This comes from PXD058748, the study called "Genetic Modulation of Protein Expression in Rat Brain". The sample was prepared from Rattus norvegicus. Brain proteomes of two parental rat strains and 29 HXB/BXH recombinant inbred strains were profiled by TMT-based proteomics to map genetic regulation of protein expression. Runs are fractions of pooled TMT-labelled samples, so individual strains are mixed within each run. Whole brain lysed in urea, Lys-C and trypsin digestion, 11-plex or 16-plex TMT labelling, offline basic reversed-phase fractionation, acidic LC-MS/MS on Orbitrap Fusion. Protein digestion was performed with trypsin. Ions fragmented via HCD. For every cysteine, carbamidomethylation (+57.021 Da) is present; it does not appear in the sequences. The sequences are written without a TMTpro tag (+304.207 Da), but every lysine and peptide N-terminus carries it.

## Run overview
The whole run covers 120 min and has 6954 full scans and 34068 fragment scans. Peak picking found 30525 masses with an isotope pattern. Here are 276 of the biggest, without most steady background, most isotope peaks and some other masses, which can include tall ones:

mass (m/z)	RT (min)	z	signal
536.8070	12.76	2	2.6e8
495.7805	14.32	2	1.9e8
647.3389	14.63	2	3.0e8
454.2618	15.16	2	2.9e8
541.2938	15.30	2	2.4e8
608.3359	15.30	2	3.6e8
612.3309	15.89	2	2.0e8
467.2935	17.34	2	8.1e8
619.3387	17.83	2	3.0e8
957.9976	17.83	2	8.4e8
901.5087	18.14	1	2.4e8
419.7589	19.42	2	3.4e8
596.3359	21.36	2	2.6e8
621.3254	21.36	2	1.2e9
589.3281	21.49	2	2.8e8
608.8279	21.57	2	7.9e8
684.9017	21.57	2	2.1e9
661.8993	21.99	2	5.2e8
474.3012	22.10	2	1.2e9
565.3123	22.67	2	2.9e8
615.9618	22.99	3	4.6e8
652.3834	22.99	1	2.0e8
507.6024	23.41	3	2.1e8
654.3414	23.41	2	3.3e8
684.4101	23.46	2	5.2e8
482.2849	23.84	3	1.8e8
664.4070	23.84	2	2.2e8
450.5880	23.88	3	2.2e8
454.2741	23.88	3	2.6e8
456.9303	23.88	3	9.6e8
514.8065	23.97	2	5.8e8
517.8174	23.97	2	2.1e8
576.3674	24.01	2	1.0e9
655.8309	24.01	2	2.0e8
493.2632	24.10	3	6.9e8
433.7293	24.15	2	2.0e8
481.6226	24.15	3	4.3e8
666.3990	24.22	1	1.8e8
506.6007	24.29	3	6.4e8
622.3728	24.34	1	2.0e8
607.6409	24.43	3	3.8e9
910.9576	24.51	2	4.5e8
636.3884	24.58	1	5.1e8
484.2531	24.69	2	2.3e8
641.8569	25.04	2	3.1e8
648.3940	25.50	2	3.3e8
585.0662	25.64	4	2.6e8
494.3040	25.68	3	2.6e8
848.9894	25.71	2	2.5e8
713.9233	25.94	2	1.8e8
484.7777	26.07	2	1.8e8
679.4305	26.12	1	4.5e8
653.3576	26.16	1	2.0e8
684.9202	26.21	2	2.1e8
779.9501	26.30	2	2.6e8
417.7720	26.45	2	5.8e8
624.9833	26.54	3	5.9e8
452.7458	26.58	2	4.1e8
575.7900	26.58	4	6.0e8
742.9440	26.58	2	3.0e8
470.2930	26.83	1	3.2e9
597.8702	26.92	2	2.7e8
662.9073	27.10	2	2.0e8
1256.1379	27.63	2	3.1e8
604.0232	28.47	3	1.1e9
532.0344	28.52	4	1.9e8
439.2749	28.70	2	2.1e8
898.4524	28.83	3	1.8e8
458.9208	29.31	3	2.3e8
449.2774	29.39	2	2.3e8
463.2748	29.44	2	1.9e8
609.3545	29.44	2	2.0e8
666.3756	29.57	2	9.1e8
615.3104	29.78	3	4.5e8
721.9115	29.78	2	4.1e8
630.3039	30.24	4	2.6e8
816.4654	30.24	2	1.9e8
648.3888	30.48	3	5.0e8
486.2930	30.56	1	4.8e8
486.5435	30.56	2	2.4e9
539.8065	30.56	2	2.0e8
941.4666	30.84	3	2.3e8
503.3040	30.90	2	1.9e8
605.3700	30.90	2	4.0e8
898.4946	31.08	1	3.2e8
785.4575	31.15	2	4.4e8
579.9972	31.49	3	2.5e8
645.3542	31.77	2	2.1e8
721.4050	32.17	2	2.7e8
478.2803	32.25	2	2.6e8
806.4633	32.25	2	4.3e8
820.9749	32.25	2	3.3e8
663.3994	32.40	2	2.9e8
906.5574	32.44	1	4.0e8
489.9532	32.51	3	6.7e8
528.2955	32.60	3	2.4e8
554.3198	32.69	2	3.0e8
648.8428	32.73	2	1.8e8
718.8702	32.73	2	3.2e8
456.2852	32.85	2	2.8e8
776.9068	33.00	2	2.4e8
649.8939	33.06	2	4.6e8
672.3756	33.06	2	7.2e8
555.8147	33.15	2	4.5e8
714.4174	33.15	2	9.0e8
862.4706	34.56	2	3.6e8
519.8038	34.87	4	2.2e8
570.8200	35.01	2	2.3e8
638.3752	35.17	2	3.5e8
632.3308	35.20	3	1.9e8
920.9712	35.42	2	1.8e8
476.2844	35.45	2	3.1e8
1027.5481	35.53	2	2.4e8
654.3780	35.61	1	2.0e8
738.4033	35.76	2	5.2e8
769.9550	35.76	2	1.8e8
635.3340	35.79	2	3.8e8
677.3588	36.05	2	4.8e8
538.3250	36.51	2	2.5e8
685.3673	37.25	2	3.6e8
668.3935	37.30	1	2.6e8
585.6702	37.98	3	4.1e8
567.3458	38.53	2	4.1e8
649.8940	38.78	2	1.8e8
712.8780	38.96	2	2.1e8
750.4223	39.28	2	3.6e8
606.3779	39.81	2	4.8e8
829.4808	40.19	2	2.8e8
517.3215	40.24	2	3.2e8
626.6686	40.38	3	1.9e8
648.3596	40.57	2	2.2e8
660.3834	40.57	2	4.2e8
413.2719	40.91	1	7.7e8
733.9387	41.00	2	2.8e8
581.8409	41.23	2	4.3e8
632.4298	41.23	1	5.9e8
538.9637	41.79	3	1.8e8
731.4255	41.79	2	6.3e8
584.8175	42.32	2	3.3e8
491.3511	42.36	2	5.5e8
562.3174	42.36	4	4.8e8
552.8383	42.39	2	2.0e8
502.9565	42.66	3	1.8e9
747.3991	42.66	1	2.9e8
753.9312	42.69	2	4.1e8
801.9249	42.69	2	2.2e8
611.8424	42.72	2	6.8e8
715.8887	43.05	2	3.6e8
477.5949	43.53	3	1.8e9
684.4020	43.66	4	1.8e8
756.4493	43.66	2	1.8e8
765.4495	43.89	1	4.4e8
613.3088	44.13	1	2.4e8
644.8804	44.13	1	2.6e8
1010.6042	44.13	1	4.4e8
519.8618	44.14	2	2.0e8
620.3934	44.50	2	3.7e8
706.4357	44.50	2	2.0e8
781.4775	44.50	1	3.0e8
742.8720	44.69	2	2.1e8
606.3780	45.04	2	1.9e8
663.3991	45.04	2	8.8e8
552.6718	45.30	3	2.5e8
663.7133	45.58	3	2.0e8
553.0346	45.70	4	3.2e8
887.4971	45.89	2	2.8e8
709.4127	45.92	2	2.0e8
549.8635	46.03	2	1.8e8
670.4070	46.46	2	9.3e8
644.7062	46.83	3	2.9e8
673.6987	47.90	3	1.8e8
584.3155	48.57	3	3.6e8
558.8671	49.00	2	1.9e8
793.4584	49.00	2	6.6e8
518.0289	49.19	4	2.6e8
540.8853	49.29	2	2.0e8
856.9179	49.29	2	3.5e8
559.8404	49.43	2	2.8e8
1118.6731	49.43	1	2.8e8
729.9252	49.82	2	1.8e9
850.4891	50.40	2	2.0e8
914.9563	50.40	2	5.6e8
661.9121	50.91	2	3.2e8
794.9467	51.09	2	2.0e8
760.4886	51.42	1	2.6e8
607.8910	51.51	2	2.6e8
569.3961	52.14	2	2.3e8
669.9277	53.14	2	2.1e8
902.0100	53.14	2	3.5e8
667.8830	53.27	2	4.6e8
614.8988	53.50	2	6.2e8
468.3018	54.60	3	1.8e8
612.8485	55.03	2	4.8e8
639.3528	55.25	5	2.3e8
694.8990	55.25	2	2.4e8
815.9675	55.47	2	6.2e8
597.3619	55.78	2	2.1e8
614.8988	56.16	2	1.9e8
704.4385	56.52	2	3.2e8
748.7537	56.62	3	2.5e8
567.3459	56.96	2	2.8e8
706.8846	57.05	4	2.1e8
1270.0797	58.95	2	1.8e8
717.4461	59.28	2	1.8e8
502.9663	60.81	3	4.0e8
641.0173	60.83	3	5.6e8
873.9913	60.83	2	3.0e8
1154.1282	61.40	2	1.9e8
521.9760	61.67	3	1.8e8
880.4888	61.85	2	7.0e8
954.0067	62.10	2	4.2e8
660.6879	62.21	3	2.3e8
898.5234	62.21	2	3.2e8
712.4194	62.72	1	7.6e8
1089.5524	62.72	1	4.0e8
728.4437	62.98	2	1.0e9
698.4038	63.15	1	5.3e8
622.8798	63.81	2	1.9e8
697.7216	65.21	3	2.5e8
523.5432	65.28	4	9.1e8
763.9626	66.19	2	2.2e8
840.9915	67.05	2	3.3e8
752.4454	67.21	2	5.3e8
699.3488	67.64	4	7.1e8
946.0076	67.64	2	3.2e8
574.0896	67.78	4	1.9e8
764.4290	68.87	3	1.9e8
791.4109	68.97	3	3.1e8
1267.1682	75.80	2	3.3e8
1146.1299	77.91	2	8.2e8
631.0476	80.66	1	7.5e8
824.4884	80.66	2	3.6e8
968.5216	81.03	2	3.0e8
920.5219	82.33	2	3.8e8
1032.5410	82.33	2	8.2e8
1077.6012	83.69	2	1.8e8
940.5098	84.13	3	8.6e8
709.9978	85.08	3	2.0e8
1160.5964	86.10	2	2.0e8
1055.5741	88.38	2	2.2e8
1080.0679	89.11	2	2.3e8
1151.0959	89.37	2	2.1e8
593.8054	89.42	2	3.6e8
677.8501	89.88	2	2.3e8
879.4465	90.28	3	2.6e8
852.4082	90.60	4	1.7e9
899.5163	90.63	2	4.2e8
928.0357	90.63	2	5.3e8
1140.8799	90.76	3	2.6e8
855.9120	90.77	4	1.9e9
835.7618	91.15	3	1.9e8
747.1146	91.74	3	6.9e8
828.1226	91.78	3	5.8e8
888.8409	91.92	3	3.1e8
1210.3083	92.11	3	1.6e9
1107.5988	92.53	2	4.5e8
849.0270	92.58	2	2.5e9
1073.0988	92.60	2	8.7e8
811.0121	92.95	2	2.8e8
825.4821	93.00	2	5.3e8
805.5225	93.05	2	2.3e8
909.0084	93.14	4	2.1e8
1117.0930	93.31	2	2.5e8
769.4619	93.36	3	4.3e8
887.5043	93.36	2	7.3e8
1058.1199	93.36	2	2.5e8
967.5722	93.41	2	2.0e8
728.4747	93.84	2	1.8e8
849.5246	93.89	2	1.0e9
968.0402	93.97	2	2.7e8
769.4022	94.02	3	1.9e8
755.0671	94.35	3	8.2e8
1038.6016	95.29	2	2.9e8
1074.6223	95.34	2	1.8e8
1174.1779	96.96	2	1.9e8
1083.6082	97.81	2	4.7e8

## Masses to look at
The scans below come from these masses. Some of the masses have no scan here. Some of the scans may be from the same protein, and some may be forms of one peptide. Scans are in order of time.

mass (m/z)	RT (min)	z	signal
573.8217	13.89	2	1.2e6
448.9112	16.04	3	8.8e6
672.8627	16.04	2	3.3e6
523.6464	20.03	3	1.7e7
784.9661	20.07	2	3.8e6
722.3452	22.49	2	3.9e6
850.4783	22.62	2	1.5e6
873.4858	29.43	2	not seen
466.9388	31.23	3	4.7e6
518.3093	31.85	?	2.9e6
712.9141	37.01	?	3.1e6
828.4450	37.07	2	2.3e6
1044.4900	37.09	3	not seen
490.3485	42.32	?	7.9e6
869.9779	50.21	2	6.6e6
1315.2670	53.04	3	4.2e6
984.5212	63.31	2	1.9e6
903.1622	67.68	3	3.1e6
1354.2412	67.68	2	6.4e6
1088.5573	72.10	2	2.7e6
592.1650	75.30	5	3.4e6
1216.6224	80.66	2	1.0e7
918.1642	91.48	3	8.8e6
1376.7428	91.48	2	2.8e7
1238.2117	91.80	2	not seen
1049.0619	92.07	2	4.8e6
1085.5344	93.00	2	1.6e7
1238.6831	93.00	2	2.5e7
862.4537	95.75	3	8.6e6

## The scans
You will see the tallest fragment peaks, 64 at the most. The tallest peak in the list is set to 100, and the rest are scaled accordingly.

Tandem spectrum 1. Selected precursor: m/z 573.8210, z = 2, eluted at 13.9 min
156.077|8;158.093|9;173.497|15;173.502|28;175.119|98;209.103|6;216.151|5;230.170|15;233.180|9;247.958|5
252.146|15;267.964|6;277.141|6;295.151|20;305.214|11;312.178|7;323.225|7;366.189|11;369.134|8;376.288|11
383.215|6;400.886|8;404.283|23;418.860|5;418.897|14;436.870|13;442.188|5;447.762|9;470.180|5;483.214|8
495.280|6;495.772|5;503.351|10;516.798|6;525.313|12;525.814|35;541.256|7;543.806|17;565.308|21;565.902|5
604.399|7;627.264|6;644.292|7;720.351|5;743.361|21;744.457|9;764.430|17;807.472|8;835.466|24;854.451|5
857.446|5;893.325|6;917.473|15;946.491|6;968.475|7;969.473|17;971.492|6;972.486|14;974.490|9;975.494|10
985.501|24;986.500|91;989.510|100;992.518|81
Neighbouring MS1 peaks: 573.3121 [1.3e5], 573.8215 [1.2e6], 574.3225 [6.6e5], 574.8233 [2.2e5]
Peak annotations: y1 (175.12), y2 (312.18), y3 (383.22), y5 (644.29), y6 (743.36), b1 (404.28), b2 (503.35), b3 (604.40), b4 (764.43), b5 (835.47), y1-17 (158.09), y2-17 (295.15), y3-17 (366.19), y5-17 (627.26), a1 (376.29), a5 (807.47), parent-17^2 (565.31), internal-CAH (369.13), internal-TCAH (470.18), cleaved tag (305.21)
Likeliest peptide: VVTCAHR [99%]
From: Integrin subunit alpha 6 (Itga6, A0ABK0LL92)

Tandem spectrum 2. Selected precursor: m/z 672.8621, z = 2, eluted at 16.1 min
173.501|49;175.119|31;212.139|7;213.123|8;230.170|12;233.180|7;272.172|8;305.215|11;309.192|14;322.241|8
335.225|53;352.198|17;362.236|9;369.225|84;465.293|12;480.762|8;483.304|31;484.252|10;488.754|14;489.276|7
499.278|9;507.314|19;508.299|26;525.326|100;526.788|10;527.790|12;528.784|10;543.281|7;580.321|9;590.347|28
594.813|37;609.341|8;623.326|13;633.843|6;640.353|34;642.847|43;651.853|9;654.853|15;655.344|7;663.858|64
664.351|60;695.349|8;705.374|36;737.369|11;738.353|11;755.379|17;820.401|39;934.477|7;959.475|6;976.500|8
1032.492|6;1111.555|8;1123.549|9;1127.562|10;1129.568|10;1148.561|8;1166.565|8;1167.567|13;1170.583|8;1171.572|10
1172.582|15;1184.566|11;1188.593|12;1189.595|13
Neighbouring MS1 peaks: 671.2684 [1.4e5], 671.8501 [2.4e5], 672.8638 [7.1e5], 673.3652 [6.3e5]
Peak annotations: y1 (175.12), y2 (272.17), y3 (369.23), y4 (525.33), y5 (640.35), y6 (755.38), b1 (362.24), b3 (590.35), b4 (705.37), b5 (820.40), b6 (976.50), b6^2 (488.75), y3-17 (352.20), y4-18 (507.31), y4-17 (508.30), y5-17 (623.33), y6-18 (737.37), y6-17 (738.35), b6-17 (959.48), parent-18^2 (663.86), parent-17^2 (664.35), cleaved tag (305.22)
Likeliest peptide: GLDDDRPPR [99%]
From: Eukaryotic translation initiation factor 3 subunit A (Eif3a, Q1JU68)

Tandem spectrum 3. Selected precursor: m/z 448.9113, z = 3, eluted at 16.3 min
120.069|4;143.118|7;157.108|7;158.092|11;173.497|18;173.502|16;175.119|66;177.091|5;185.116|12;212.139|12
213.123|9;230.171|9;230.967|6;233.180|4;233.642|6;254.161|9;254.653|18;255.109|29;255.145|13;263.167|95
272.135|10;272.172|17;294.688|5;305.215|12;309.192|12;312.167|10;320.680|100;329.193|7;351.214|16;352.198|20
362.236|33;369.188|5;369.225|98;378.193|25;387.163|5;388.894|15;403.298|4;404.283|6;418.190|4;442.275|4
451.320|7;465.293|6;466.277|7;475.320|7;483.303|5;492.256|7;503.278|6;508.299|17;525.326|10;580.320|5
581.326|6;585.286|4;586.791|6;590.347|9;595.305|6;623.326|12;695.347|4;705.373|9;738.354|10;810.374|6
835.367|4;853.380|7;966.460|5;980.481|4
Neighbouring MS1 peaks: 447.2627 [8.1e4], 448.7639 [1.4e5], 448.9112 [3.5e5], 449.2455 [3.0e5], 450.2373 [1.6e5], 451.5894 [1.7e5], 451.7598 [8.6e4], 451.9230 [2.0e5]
Same neutral mass as scan 2, at another charge and at about the same time. Recurring here: scan 2's b1, b3, b4, y1, y2, y3 and y4.
Peak annotations: y1 (175.12), y2 (272.17), y3 (369.23), y3^2 (185.12), y4 (525.33), y4^2 (263.17), y5^2 (320.68), y6^2 (378.19), b1 (362.24), b2 (475.32), b3 (590.35), b4 (705.37), y1-18 (157.11), y1-17 (158.09), y2-18 (254.16), y2-17 (255.15), y3-18 (351.21), y3-17 (352.20), y4-17 (508.30), y4-17^2 (254.65), y5-17 (623.33), y5-17^2 (312.17), y6-17 (738.35), y6-18^2 (369.19), y7-17 (853.38), y8-17 (966.46), internal-DR (272.14), internal-DDR (387.16), cleaved tag (305.22)
Likeliest peptide: GLDDDRPPR [99%]
From: Eukaryotic translation initiation factor 3 subunit A (Eif3a, Q1JU68)

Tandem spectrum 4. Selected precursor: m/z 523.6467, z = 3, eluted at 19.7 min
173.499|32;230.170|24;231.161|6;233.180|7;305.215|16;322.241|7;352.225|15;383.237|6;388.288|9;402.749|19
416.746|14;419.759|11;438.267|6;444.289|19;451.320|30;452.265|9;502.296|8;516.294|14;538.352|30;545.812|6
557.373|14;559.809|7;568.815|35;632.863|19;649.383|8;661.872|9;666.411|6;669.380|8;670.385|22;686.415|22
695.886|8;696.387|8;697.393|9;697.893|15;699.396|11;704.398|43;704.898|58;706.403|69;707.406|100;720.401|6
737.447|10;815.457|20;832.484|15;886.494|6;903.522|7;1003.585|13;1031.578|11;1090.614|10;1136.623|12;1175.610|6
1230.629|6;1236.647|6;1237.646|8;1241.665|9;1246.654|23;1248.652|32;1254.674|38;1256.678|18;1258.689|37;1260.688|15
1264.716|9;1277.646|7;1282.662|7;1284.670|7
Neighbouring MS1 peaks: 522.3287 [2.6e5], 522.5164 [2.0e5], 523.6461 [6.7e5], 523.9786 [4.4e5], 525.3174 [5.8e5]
Peak annotations: y1 (451.32), y2 (538.35), y3 (666.41), y4 (737.45), b1^2 (231.16), b3^2 (352.23), b4 (832.48), b4^2 (416.75), b5 (903.52), b5^2 (452.27), b6 (1031.58), b6^2 (516.29), b7^2 (559.81), y3-17 (649.38), y7-18 (1090.61), y7-18^2 (545.81), b2-17 (557.37), b3-17 (686.42), b4-17 (815.46), b5-17 (886.49), a6 (1003.59), cleaved tag (305.22)
Likeliest peptide: RLEEAQSK [99%]
From: 1-phosphatidylinositol 4,5-bisphosphate phosphodiesterase beta-1 (Plcb1, P10687)

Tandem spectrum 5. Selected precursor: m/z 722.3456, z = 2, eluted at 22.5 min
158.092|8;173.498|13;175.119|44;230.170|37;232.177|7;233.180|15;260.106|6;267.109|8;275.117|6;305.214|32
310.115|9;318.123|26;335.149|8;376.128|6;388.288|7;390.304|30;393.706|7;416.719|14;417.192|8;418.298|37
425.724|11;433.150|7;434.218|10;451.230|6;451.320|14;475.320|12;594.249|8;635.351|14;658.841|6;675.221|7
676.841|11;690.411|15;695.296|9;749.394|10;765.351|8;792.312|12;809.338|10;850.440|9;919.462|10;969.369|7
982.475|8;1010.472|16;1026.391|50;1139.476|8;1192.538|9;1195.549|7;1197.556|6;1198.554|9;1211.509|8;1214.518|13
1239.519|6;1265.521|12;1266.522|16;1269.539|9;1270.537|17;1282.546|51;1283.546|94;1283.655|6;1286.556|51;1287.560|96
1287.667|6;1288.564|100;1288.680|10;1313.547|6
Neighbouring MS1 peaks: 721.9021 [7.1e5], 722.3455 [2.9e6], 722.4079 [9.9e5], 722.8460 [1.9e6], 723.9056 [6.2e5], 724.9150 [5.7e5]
Peak annotations: y1 (175.12), y2 (335.15), y3 (434.22), y4 (594.25), y5 (695.30), y6 (809.34), y7 (969.37), y8 (1026.39), b1 (418.30), b2 (475.32), b3 (635.35), b4 (749.39), b5 (850.44), b6 (1010.47), y1-17 (158.09), y2-17 (318.12), y3-17 (417.19), y6-17 (792.31), a1 (390.30), a6 (982.48), internal-CNT (376.13), internal-GCNT (433.15), cleaved tag (305.21)
Likeliest peptide: IGCNTCVCR [99%]
From: von Willebrand factor (Vwf, F1M957)

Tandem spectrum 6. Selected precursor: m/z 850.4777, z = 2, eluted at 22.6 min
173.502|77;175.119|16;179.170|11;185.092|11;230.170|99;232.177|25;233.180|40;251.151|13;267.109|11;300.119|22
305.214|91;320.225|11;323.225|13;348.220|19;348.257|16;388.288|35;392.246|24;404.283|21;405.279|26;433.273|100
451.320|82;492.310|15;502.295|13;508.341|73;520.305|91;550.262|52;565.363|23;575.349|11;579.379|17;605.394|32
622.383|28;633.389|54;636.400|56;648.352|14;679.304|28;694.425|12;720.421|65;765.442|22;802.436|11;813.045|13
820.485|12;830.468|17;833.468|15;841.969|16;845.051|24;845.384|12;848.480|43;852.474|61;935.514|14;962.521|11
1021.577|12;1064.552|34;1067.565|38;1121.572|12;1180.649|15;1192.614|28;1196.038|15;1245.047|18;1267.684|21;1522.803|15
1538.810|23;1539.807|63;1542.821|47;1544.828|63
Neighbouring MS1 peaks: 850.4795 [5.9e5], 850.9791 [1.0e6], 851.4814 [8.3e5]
Peak annotations: y1 (451.32), y2 (508.34), y3 (579.38), y4 (636.40), y5 (765.44), y6 (852.47), y8 (1067.57), y9 (1180.65), y10 (1267.68), b1 (433.27), b2 (520.31), b3 (633.39), b4 (720.42), b5 (848.48), b6 (935.51), b7 (1064.55), b8 (1121.57), b9 (1192.61), y7-18 (962.52), b2-18 (502.30), b5-18 (830.47), a1 (405.28), a2 (492.31), a3 (605.39), a5 (820.49), parent-17^2 (841.97), cleaved tag (305.21)
Likeliest peptide: QSLSQSEGAGK [99%]
From: Oxysterol-binding protein (Osbpl6, D4A0F3)

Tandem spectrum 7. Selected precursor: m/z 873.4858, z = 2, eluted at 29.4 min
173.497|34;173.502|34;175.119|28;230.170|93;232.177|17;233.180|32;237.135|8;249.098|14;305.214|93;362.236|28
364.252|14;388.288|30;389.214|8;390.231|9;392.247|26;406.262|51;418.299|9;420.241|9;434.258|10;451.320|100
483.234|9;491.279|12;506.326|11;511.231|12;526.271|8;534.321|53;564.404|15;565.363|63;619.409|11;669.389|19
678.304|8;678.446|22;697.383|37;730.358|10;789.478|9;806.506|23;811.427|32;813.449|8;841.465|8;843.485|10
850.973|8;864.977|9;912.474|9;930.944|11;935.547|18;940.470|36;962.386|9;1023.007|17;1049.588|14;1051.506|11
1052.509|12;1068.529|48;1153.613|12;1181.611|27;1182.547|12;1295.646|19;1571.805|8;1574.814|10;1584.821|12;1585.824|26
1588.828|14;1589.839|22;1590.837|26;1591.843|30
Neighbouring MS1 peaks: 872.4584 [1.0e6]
Peak annotations: y1 (451.32), y2 (565.36), y3 (678.45), y4 (806.51), y5 (935.55), y6 (1049.59), b1 (406.26), b2 (534.32), b3 (697.38), b4 (811.43), b5 (940.47), b6 (1068.53), b7 (1181.61), b8 (1295.65), y4-17 (789.48), b6-17 (1051.51), a2 (506.33), a3 (669.39), a5 (912.47), a7 (1153.61), parent-17^2 (864.98), cleaved tag (305.21), b6-17 iso1 (1052.51)
Likeliest peptide: TQYNEQINK [99%]
From: RING-type E3 ubiquitin transferase (Dzip3, D4A1V8)

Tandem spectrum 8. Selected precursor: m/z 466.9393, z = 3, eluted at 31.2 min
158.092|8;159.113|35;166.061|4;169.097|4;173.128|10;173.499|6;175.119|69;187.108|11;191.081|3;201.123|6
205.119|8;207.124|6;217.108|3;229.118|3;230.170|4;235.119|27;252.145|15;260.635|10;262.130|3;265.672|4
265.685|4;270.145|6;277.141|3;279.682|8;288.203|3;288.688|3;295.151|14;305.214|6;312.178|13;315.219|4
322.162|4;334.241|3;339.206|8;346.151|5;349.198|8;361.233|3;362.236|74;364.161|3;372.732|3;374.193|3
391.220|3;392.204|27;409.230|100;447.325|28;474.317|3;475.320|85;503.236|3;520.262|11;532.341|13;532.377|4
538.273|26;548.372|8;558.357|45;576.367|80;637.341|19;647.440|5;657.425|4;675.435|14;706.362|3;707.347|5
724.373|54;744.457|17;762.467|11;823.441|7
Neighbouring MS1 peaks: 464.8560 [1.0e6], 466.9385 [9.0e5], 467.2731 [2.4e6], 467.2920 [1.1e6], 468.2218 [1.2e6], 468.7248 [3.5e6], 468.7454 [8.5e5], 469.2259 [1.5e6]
Peak annotations: y1 (175.12), y2 (312.18), y3 (409.23), y3^2 (205.12), y4 (538.27), y5 (637.34), y6 (724.37), y7 (823.44), b1 (362.24), b2 (475.32), b3 (576.37), b4 (675.44), b5 (762.47), y1-17 (158.09), y2-17 (295.15), y3-18 (391.22), y3-17 (392.20), y4-18 (520.26), y4-18^2 (260.64), y6-18 (706.36), y6-17 (707.35), b3-18 (558.36), b4-18 (657.43), b5-18 (744.46), a1 (334.24), a2 (447.33), a3 (548.37), a4 (647.44), internal-VS-28 (159.11), internal-VS-18 (169.10), internal-TV-28 (173.13), internal-VS (187.11), internal-TV (201.12), internal-PH-28 (207.12), internal-VE (229.12), internal-PH (235.12), internal-EPH-18 (346.15), internal-EPH (364.16), cleaved tag (305.21)
Likeliest peptide: GITVSVEPHR [99%]
From: RCG32973 (Fbll1, A6HDI9)

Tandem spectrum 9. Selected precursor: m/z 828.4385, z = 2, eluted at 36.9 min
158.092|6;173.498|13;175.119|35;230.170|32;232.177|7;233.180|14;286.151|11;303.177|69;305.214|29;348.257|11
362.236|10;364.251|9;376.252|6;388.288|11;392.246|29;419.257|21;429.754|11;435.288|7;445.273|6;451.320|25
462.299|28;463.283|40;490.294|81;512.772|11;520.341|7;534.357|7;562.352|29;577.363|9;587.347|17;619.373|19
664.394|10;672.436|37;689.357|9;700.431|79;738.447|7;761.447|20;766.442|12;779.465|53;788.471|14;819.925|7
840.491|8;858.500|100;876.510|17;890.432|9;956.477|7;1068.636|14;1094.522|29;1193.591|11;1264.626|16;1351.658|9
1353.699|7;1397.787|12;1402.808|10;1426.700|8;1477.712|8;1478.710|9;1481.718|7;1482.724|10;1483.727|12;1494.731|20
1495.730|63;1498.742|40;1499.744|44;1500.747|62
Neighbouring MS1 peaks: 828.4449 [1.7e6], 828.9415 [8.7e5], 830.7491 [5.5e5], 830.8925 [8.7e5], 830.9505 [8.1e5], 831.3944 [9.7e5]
Peak annotations: y1 (175.12), y2 (303.18), y6 (689.36), y8 (890.43), y10 (1094.52), y11 (1193.59), y12 (1264.63), b1 (392.25), b2 (463.28), b3 (562.35), b4 (619.37), b5 (766.44), b11 (1353.70), y1-17 (158.09), y2-17 (286.15), b2-18 (445.27), a1 (364.25), a2 (435.29), a3 (534.36), a5 (738.45), parent-17^2 (819.93), cleaved tag (305.21)
Likeliest peptide: SAVGFSNGSLEQR [99%]
From: Gprc5b protein (Gprc5b, B2RZ13)

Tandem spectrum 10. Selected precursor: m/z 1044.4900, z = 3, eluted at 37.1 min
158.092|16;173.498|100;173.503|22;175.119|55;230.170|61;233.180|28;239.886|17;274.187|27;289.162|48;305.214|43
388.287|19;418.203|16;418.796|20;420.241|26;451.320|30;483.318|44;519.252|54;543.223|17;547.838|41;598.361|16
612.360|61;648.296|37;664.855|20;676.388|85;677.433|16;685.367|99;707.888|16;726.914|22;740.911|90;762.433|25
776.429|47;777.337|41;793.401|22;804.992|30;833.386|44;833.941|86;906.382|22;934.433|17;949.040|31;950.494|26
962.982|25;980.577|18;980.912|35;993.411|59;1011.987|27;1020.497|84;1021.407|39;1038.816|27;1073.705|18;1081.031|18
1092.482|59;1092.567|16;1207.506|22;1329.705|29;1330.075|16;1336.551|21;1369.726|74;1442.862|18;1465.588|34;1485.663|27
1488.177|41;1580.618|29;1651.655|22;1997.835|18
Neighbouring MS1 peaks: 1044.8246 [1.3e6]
Peak annotations: y1 (175.12), y2 (289.16), y3 (418.20), y4 (519.25), y5 (648.30), y6 (777.34), y7 (906.38), y8 (993.41), y9 (1092.48), y10 (1207.51), y11 (1336.55), y12 (1465.59), y13 (1580.62), y14 (1651.66), b2^2 (418.80), b3^2 (483.32), b4^2 (547.84), b5^2 (612.36), b6^2 (676.39), b7^2 (740.91), b8^2 (776.43), b9^2 (833.94), b11^2 (962.98), b12^2 (1020.50), y1-17 (158.09), b12-17^2 (1011.99), parent-17^3 (1038.82), cleaved tag (305.21)
Likeliest peptide: KVEEEQEADEEDVSEEETENR [99%]
From: Thioredoxin-related transmembrane protein 1 (Tmx1, A0A8I6A1Z5)

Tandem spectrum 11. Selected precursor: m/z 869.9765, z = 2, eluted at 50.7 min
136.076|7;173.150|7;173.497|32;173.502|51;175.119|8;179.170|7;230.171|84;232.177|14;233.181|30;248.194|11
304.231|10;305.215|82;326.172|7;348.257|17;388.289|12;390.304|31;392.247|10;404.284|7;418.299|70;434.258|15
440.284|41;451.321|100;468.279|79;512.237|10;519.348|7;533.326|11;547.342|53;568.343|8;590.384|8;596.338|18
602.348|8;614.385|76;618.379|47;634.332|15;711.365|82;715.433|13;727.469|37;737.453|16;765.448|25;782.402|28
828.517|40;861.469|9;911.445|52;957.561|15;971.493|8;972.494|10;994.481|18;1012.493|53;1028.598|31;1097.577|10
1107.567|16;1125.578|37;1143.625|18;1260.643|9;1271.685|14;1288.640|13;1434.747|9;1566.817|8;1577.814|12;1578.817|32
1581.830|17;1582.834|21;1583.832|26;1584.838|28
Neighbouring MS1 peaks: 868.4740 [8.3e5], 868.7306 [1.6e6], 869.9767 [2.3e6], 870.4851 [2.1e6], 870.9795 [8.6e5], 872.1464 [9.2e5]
Peak annotations: y1 (451.32), y2 (614.39), y3 (727.47), y4 (828.52), y5 (957.56), y6 (1028.60), y7 (1143.63), y8 (1271.69), b1 (468.28), b2 (596.34), b3 (711.37), b4 (782.40), b5 (911.45), b6 (1012.49), b7 (1125.58), b8 (1288.64), b6-18 (994.48), b7-18 (1107.57), a1 (440.28), a2 (568.34), a7 (1097.58), a8 (1260.64), parent-17^2 (861.47), immonium Y (136.08), cleaved tag (305.22)
Likeliest peptide: YQDAETLYK [99%]
From: Kinesin light chain (Klc2, A0A8I5Y868)

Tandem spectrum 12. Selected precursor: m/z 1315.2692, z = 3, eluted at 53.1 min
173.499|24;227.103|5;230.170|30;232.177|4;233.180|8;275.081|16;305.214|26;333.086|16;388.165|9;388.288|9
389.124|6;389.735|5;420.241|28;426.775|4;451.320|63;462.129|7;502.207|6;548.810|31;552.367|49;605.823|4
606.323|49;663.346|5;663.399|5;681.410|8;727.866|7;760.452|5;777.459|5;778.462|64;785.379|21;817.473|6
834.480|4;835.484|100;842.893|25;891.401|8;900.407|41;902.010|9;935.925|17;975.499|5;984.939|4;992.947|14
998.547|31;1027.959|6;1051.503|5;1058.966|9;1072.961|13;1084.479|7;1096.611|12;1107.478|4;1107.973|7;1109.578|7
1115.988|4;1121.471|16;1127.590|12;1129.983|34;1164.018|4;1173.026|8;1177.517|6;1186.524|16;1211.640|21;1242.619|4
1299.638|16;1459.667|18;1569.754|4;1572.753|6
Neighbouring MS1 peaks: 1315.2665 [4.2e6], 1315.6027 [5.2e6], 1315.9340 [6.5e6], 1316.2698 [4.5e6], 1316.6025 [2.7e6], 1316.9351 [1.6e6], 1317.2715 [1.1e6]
Peak annotations: y1 (451.32), y2 (552.37), y3 (681.41), y4 (778.46), y4^2 (389.74), y5 (835.48), y6 (998.55), y7 (1127.59), y8 (1242.62), y9 (1299.64), y10 (1459.67), y11 (1572.75), b1 (420.24), b2^2 (426.78), b4 (1096.61), b4^2 (548.81), b5 (1211.64), b5^2 (606.32), b7^2 (663.35), b8^2 (727.87), b9 (1569.75), b9^2 (785.38), b10^2 (842.89), b11^2 (900.41), b12^2 (935.93), b13^2 (992.95), b14^2 (1072.96), b15^2 (1129.98), b16^2 (1186.52), y3-18 (663.40), y4-18 (760.45), y5-18 (817.47), y7-18 (1109.58), b11-18^2 (891.40), b15-17^2 (1121.47), b16-18^2 (1177.52), internal-PE (227.10), internal-NC (275.08), internal-CGD (333.09), internal-CNL (388.17), internal-NCN (389.12), internal-CGDE (462.13), internal-NCNL (502.21), cleaved tag (305.21)
Likeliest peptide: DKEDDGGEDDDANCNLICGDEYGPETK [99%]
From: ATP-dependent RNA helicase A (Dhx9, A0A8I6ABZ7)

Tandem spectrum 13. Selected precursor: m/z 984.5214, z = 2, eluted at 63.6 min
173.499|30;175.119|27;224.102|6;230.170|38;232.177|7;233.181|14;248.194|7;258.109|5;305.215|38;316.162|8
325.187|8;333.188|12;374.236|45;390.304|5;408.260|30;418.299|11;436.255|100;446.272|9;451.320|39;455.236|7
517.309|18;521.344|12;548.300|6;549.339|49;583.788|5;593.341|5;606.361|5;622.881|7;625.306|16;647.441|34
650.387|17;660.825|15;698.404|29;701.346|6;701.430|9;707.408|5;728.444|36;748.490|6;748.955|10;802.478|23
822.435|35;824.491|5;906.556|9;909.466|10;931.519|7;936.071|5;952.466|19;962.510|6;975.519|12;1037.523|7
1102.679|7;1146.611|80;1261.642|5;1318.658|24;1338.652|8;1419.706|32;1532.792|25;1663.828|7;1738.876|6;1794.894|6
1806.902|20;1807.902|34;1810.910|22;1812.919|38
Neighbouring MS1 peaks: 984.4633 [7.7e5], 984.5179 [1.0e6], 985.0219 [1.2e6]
Peak annotations: y1 (175.12), y3 (333.19), y4 (446.27), y5 (517.31), y7 (701.43), y8 (802.48), y9 (931.52), y11 (1146.61), y12 (1261.64), y13 (1318.66), y14 (1419.71), y15 (1532.79), b1 (436.26), b2 (549.34), b3 (650.39), b4 (707.41), b5 (822.44), b6 (909.47), b7 (1037.52), b10 (1338.65), y3-17 (316.16), y14-18^2 (701.35), a1 (408.26), a2 (521.34), parent-18^2 (975.52), internal-QE (258.11), cleaved tag (305.22)
Likeliest peptide: MITGDSQETAIAIASR [99%]
From: Calcium-transporting ATPase type 2C member 1 (Atp2c1, Q64566)

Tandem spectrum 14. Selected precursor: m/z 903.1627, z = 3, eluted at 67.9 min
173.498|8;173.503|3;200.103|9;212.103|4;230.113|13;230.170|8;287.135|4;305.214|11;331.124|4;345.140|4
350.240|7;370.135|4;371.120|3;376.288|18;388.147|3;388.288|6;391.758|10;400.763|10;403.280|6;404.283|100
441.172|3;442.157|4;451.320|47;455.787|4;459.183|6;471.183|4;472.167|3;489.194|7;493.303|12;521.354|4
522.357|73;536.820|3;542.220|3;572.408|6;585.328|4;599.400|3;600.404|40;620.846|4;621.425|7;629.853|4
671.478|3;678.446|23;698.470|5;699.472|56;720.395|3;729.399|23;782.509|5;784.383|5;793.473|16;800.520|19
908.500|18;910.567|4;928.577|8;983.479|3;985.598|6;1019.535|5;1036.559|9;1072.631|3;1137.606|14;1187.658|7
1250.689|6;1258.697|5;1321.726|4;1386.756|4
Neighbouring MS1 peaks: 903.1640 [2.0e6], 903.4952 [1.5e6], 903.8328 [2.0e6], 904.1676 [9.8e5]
Peak annotations: y1 (451.32), y2 (522.36), y3 (621.43), y4 (678.45), y5 (793.47), y6 (908.50), y7 (1036.56), y8 (1137.61), y9 (1250.69), y10 (1321.73), b1 (404.28), b3 (600.40), b4 (699.47), b5 (800.52), b6 (928.58), b7 (985.60), b8 (1072.63), b9 (1187.66), b10 (1258.70), b11 (1386.76), y7-17 (1019.54), b5-18 (782.51), b6-18 (910.57), a1 (376.29), a3 (572.41), a4 (671.48), internal-AQ (200.10), internal-TQ-18 (212.10), internal-TQ (230.11), internal-TQG (287.14), internal-GSDA (331.12), internal-TQD (345.14), internal-QGSD (388.15), cleaved tag (305.21)
Likeliest peptide: VPVVTQGSDAQALTQDDGVAK [99%]
From: Complement C3 (C3, P01026)

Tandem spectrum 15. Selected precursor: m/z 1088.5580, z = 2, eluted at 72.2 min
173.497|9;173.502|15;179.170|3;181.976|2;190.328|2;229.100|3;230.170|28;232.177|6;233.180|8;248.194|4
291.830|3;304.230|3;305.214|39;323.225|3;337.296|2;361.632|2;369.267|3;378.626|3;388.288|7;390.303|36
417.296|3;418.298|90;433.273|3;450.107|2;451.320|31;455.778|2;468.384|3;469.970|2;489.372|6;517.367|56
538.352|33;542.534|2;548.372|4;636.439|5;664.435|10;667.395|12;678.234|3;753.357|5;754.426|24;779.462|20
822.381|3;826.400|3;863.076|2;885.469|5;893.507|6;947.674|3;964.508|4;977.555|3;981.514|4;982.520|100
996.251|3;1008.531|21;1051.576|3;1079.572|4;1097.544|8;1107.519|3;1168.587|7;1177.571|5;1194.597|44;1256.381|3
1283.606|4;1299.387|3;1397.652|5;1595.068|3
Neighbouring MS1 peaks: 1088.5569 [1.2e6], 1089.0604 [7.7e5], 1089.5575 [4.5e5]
Peak annotations: y1 (451.32), y2 (538.35), y3 (667.40), y4 (754.43), y5 (885.47), y6 (982.52), y7 (1097.54), y8 (1168.59), y9 (1283.61), y10 (1397.65), b1 (418.30), b2 (517.37), b3 (664.44), b4 (779.46), b5 (893.51), b6 (1008.53), b7 (1079.57), b8 (1194.60), y6-18 (964.51), b8-17 (1177.57), a1 (390.30), a2 (489.37), a3 (636.44), a7 (1051.58), internal-PM (229.10), cleaved tag (305.21)
Likeliest peptide: IVFDNDADPMSESK [99%]
From: Integrin subunit alpha 6 (Itga6, A0ABK0LL92)

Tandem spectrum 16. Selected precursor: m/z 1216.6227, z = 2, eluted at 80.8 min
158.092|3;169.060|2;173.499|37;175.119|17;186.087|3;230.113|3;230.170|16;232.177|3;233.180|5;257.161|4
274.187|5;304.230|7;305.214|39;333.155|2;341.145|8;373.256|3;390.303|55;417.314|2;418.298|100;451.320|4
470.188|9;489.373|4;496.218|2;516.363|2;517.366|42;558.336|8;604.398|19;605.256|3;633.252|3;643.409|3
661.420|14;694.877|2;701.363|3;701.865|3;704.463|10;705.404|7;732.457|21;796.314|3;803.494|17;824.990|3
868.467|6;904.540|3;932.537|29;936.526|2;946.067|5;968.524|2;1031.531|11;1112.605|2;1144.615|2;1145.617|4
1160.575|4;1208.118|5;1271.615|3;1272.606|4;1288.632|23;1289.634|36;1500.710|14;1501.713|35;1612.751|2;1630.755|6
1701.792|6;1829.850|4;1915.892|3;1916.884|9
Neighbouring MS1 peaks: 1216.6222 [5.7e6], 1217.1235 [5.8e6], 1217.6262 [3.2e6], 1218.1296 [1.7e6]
Peak annotations: y1 (175.12), y2 (274.19), y3 (373.26), y5 (558.34), y6 (705.40), y7 (868.47), y8 (1031.53), y9 (1160.58), y10 (1288.63), y12 (1500.71), y17 (1915.89), b1 (418.30), b2 (517.37), b3 (604.40), b4 (661.42), b5 (732.46), b6 (803.49), b7 (932.54), b9 (1144.62), y1-17 (158.09), y2-17 (257.16), y10-17 (1271.62), b4-18 (643.41), a1 (390.30), a2 (489.37), a5 (704.46), a7 (904.54), parent-17^2 (1208.12), internal-GQ (186.09), internal-FGQ (333.16), internal-PDQ (341.15), internal-EPDQ (470.19), internal-YFGQ (496.22), internal-PDQEY (633.25), internal-PDQEYY (796.31), cleaved tag (305.21), y10 iso1 (1289.63)
Likeliest peptide: IVSGAAEPDQEYYFGQVVR [99%]
From: Complement factor H (Cfh, Q91YB6)

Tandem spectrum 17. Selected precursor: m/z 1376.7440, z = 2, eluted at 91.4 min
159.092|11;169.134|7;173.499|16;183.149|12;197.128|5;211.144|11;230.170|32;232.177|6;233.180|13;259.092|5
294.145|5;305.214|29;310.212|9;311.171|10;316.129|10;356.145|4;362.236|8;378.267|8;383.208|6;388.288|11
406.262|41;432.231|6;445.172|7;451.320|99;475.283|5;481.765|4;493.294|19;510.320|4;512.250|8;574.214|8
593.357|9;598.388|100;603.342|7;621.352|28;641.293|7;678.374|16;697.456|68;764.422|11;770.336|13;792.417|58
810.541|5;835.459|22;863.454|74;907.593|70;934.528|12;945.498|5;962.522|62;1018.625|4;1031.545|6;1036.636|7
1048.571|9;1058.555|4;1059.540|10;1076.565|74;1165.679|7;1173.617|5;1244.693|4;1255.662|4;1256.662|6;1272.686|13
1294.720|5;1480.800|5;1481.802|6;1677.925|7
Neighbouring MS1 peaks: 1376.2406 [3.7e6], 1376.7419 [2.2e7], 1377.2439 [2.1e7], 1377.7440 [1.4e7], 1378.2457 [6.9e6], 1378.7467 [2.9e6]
Peak annotations: y1 (451.32), y2 (598.39), y3 (697.46), y4 (810.54), y5 (907.59), y6 (1036.64), y7 (1165.68), y8 (1294.72), y9 (1480.80), b1 (406.26), b2 (493.29), b3 (621.35), b4 (678.37), b5 (792.42), b6 (863.45), b7 (962.52), b8 (1076.57), b9 (1173.62), b10 (1272.69), y6-18 (1018.63), b2-18 (475.28), b3-18 (603.34), b7-17 (945.50), b8-18 (1058.56), b8-17 (1059.54), b10-17 (1255.66), a1 (378.27), a3 (593.36), a5 (764.42), a6 (835.46), a7 (934.53), a8 (1048.57), a10 (1244.69), internal-PV-28 (169.13), internal-PI-28 (183.15), internal-PV (197.13), internal-PI (211.14), internal-EE (259.09), internal-PIV (310.21), internal-VNP (311.17), internal-WE (316.13), internal-EEP (356.15), internal-PVW (383.21), internal-WEE (445.17), internal-PVWE (512.25), internal-WEEE (574.21), internal-PVWEE (641.29), internal-PVWEEE (770.34), immonium W (159.09), cleaved tag (305.21), y9 iso1 (1481.80)
Likeliest peptide: TSQGNAVNPVWEEEPIVFK [99%]
From: 1-phosphatidylinositol 4,5-bisphosphate phosphodiesterase beta-1 (Plcb1, P10687)

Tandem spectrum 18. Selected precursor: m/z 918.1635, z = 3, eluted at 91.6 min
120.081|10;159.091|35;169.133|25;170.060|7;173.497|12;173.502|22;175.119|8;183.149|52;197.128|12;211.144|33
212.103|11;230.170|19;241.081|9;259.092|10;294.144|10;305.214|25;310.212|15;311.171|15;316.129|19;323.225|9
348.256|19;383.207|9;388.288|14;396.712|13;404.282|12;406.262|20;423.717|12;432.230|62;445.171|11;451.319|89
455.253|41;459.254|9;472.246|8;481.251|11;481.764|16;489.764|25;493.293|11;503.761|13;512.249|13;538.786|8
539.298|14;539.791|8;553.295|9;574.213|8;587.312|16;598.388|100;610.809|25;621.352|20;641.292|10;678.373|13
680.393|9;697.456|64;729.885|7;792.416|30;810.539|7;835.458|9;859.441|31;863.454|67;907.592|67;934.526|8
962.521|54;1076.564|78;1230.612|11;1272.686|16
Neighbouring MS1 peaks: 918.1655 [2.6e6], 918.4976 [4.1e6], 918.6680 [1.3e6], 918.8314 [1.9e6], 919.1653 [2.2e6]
The same neutral mass as scan 17, in a different charge state and at about the same time. Recurring here: that scan's b7, b8, b10, y1, y2, y3, y4 and y5.
Peak annotations: y1 (451.32), y2 (598.39), y3 (697.46), y4 (810.54), y5 (907.59), b1 (406.26), b2 (493.29), b3 (621.35), b4 (678.37), b5 (792.42), b6 (863.45), b7 (962.52), b8 (1076.56), b10 (1272.69), a6 (835.46), a7 (934.53), internal-PV-28 (169.13), internal-PI-28 (183.15), internal-PV (197.13), internal-PI (211.14), internal-NP (212.10), internal-EE-18 (241.08), internal-EE (259.09), internal-PIV (310.21), internal-VNP (311.17), internal-WE (316.13), internal-PVW (383.21), internal-WEE (445.17), internal-PVWE (512.25), internal-WEEE (574.21), internal-PVWEE (641.29), immonium F (120.08), immonium W (159.09), cleaved tag (305.21)
Likeliest peptide: TSQGNAVNPVWEEEPIVFK [99%]
From: 1-phosphatidylinositol 4,5-bisphosphate phosphodiesterase beta-1 (Plcb1, P10687)

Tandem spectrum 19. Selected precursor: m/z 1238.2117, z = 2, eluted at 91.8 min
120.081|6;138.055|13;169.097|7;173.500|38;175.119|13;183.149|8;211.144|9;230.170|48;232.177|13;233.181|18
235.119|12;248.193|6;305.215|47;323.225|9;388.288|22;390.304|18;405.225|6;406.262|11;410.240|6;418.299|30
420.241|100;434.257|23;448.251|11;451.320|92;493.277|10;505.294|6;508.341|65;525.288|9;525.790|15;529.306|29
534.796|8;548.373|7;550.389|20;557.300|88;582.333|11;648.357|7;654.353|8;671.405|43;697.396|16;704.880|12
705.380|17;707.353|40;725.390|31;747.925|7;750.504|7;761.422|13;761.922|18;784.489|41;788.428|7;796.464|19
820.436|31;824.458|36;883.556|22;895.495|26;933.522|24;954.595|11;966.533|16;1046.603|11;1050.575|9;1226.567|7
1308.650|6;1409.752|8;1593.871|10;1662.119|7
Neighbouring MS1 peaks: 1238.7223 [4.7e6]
Peak annotations: y1 (451.32), y2 (508.34), y3 (671.41), y4 (784.49), y5 (883.56), y6 (954.60), b1 (420.24), b2 (557.30), b3 (654.35), b4 (725.39), b5 (824.46), b6 (895.50), b7 (966.53), b11^2 (704.88), b12^2 (761.42), b13-17^2 (788.43), a2 (529.31), a4 (697.40), a5 (796.46), internal-PA (169.10), internal-HP (235.12), internal-HPAV (405.23), internal-PAVAA (410.24), cleaved tag (305.22), b11^2 iso1 (705.38), b12^2 iso1 (761.92)
Likeliest peptide: DHPAVAATLNNLAVLYGK [99%]
From: Kinesin light chain (Klc2, A0A8I5Y868) (or a close relative)

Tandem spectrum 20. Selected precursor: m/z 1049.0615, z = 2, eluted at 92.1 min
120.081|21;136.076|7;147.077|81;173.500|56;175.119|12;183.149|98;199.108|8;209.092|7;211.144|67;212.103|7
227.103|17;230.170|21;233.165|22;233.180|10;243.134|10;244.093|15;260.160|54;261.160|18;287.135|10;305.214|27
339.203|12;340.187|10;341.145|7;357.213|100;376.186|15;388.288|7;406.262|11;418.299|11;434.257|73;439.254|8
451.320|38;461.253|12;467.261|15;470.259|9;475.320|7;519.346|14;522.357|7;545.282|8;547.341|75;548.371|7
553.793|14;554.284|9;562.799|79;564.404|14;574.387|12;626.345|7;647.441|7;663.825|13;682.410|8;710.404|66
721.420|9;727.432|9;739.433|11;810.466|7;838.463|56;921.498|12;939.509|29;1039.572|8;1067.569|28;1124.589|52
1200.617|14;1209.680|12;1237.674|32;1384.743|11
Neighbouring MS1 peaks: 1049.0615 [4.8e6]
Peak annotations: y1 (147.08), y2 (260.16), y3 (357.21), b1 (434.26), b2 (547.34), b3 (710.40), b4 (838.46), b5 (939.51), b6 (1067.57), b7 (1124.59), b8 (1237.67), b9 (1384.74), y2-17 (243.13), y3-18 (339.20), y3-17 (340.19), y4-18 (467.26), b5-18 (921.50), a1 (406.26), a2 (519.35), a3 (682.41), a4 (810.47), a6 (1039.57), a8 (1209.68), internal-PL-28 (183.15), internal-PL (211.14), internal-IF-28 (233.17), internal-DQ (244.09), internal-IF (261.16), internal-TQG (287.14), internal-DQP (341.15), internal-FLD (376.19), immonium F (120.08), immonium Y (136.08), cleaved tag (305.21)
Likeliest peptide: EIYQTQGIFLDQPLQ [99%]
From: DDHD domain containing 2 (Ddhd2, D3ZJ91)

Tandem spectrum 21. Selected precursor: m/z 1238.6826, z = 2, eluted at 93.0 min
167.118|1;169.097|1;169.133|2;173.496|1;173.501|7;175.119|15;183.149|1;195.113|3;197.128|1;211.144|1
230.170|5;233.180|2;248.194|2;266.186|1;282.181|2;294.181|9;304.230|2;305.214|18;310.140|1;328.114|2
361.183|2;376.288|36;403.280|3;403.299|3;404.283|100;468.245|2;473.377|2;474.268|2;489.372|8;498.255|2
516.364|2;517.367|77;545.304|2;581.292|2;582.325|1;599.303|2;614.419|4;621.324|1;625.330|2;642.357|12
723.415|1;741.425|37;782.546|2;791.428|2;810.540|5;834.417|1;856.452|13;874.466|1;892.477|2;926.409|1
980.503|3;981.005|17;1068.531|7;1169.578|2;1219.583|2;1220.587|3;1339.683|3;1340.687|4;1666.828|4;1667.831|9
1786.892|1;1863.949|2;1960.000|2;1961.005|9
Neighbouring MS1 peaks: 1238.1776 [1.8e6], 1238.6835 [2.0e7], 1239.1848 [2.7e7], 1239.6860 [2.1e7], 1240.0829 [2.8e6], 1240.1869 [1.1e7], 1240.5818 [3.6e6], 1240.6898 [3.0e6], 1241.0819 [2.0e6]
Peak annotations: y1 (175.12), y3 (361.18), y4 (474.27), y5 (545.30), y6 (642.36), y7 (741.43), y8 (856.45), y10 (1068.53), y11 (1169.58), y13 (1339.68), y16 (1666.83), y19 (1960.00), y19^2 (980.50), b1 (404.28), b2 (517.37), b3 (614.42), b5 (810.54), y6-17 (625.33), y7-18 (723.42), a1 (376.29), a2 (489.37), a5 (782.55), internal-PP-28 (167.12), internal-PA (169.10), internal-PV-28 (169.13), internal-LP-28 (183.15), internal-PP (195.11), internal-PV (197.13), internal-LP (211.14), internal-PAL (282.18), internal-PPV (294.18), internal-PDD (328.11), internal-PALAD (468.25), internal-PTEGL (498.26), internal-PVPTEG (581.29), internal-PTEGLT (599.30), internal-PPVPTE (621.32), cleaved tag (305.21), y13 iso1 (1340.69)
Likeliest peptide: VLPPVPTEGLTPDDVPALADR [99%]
From: 1-acyl-sn-glycerol-3-phosphate acyltransferase (Agpat1, F7EQT9)

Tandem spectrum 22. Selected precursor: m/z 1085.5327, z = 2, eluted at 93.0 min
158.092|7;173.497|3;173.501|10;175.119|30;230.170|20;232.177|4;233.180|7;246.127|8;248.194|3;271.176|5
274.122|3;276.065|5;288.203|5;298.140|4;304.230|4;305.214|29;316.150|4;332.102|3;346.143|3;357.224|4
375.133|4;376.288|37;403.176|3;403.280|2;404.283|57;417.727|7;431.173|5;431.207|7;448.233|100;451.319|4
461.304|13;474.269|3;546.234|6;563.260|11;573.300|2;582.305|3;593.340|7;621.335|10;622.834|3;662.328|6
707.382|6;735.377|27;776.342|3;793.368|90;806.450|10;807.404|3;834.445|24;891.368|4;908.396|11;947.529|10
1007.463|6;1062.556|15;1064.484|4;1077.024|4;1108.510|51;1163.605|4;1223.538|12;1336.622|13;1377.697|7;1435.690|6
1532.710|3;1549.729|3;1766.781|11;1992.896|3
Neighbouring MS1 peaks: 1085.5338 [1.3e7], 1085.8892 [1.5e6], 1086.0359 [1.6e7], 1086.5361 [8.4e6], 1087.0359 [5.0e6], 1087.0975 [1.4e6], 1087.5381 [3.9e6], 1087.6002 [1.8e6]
Peak annotations: y1 (175.12), y2 (288.20), y3 (448.23), y4 (563.26), y5 (662.33), y6 (793.37), y7 (908.40), y8 (1007.46), y9 (1108.51), y10 (1223.54), y11 (1336.62), y12 (1435.69), y13 (1549.73), y15 (1766.78), b1 (404.28), b2 (461.30), b3 (621.34), b4 (735.38), b5 (834.45), b6 (947.53), b7 (1062.56), b8 (1163.61), b10 (1377.70), y1-17 (158.09), y2-17 (271.18), y3-17 (431.21), y4-17 (546.23), y6-17 (776.34), y7-17 (891.37), y13-17 (1532.71), a1 (376.29), a3 (593.34), a4 (707.38), a5 (806.45), parent-17^2 (1077.02), internal-CL-28 (246.13), internal-CL (274.12), internal-DC (276.07), internal-DTV-18 (298.14), internal-DTV (316.15), internal-GCN (332.10), internal-VDM (346.14), internal-VDC (375.13), internal-GCNV (431.17), cleaved tag (305.21)
Likeliest peptide: VGCNVLDTVDMVDCLR [99%]
From: Neuroligin-3 (Nlgn3, Q62889)

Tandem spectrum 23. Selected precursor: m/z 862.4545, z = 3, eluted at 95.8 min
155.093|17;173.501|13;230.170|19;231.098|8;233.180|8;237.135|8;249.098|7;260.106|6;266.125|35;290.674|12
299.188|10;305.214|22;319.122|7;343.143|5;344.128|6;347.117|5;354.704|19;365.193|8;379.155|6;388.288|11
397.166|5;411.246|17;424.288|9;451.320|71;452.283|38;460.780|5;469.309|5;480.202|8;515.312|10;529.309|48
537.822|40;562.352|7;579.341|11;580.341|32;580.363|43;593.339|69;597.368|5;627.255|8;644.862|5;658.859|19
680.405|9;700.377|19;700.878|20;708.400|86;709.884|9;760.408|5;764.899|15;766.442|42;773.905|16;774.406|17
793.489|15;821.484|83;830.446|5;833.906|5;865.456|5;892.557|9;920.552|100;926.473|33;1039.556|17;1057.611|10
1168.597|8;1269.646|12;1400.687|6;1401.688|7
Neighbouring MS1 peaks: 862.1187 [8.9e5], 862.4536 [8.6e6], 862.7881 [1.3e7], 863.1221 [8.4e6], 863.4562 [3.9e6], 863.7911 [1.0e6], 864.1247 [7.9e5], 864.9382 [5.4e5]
Peak annotations: y1 (451.32), y2 (580.36), y3 (766.44), y4 (926.47), y5 (1039.56), y6 (1168.60), y7 (1269.65), y8 (1400.69), b1 (452.28), b2 (580.34), b3 (708.40), b4 (821.48), b5 (920.55), b6 (1057.61), b6^2 (529.31), b7^2 (593.34), b8^2 (658.86), b10^2 (773.91), b11^2 (830.45), y2-18 (562.35), b9-18^2 (700.38), b10-18^2 (764.90), a1 (424.29), a3 (680.41), a4 (793.49), a5 (892.56), internal-TE (231.10), internal-VH (237.14), internal-QM (260.11), internal-HQ (266.13), internal-CW-28 (319.12), internal-CW (347.12), internal-VHQ (365.19), internal-HQM (397.17), cleaved tag (305.21), b9-18^2 iso1 (700.88), b10^2 iso1 (774.41), y8 iso1 (1401.69)
Likeliest peptide: FQQLVHQMTELCWEK [99%]
From: Mitochondrial import inner membrane translocase subunit Tim8 A (Timm8a, Q9WVA1)

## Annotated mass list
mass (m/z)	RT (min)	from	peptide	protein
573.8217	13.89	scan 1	VVTCAHR	Itga6
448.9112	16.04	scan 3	GLDDDRPPR	Eif3a
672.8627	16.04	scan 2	GLDDDRPPR	Eif3a
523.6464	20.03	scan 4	RLEEAQSK	Plcb1
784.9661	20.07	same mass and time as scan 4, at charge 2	RLEEAQSK	Plcb1
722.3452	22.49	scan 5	IGCNTCVCR	Vwf
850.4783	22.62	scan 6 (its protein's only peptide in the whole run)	QSLSQSEGAGK	Osbpl6 (rests on one peptide)
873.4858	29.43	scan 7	TQYNEQINK	Dzip3
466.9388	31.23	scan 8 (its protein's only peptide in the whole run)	GITVSVEPHR	Fbll1 (rests on one peptide)
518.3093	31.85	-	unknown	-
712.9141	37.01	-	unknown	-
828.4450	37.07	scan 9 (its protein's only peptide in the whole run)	SAVGFSNGSLEQR	Gprc5b (rests on one peptide)
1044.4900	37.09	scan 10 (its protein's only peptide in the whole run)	KVEEEQEADEEDVSEEETENR	Tmx1 (rests on one peptide)
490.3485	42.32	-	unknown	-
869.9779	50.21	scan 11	YQDAETLYK	Klc2
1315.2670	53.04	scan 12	DKEDDGGEDDDANCNLICGDEYGPETK	Dhx9
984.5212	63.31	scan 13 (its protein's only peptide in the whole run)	MITGDSQETAIAIASR	Atp2c1 (rests on one peptide)
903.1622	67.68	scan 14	VPVVTQGSDAQALTQDDGVAK	C3
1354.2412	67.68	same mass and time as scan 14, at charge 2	VPVVTQGSDAQALTQDDGVAK	C3
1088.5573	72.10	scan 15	IVFDNDADPMSESK	Itga6
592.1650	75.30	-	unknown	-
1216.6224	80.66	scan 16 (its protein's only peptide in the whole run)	IVSGAAEPDQEYYFGQVVR	Cfh (rests on one peptide)
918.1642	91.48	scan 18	TSQGNAVNPVWEEEPIVFK	Plcb1
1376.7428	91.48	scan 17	TSQGNAVNPVWEEEPIVFK	Plcb1
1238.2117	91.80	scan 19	DHPAVAATLNNLAVLYGK	Klc2 (or a close relative)
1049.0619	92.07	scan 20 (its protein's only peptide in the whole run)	EIYQTQGIFLDQPLQ	Ddhd2 (rests on one peptide)
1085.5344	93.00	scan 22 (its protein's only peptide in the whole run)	VGCNVLDTVDMVDCLR	Nlgn3 (rests on one peptide)
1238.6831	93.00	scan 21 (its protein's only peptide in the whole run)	VLPPVPTEGLTPDDVPALADR	Agpat1 (rests on one peptide)
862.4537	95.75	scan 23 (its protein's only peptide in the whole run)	FQQLVHQMTELCWEK	Timm8a (rests on one peptide)

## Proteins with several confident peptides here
- Scans 1 and 15: 2 peptides of Integrin subunit alpha 6 (Itga6, A0ABK0LL92). These scans cover residues 97-110 and 128-134 of its 1129 residues.
- Scans 4, 17 and 18: 2 peptides of 1-phosphatidylinositol 4,5-bisphosphate phosphodiesterase beta-1 (Plcb1, P10687). These scans cover residues 717-735 and 1112-1119 of its 1216 residues.
- Scans 11 and 19: 2 peptides of Kinesin light chain (Klc2, A0A8I5Y868). These scans cover residues 347-364 and 452-460 of its 692 residues. 1 of the peptides could also come from a close relative.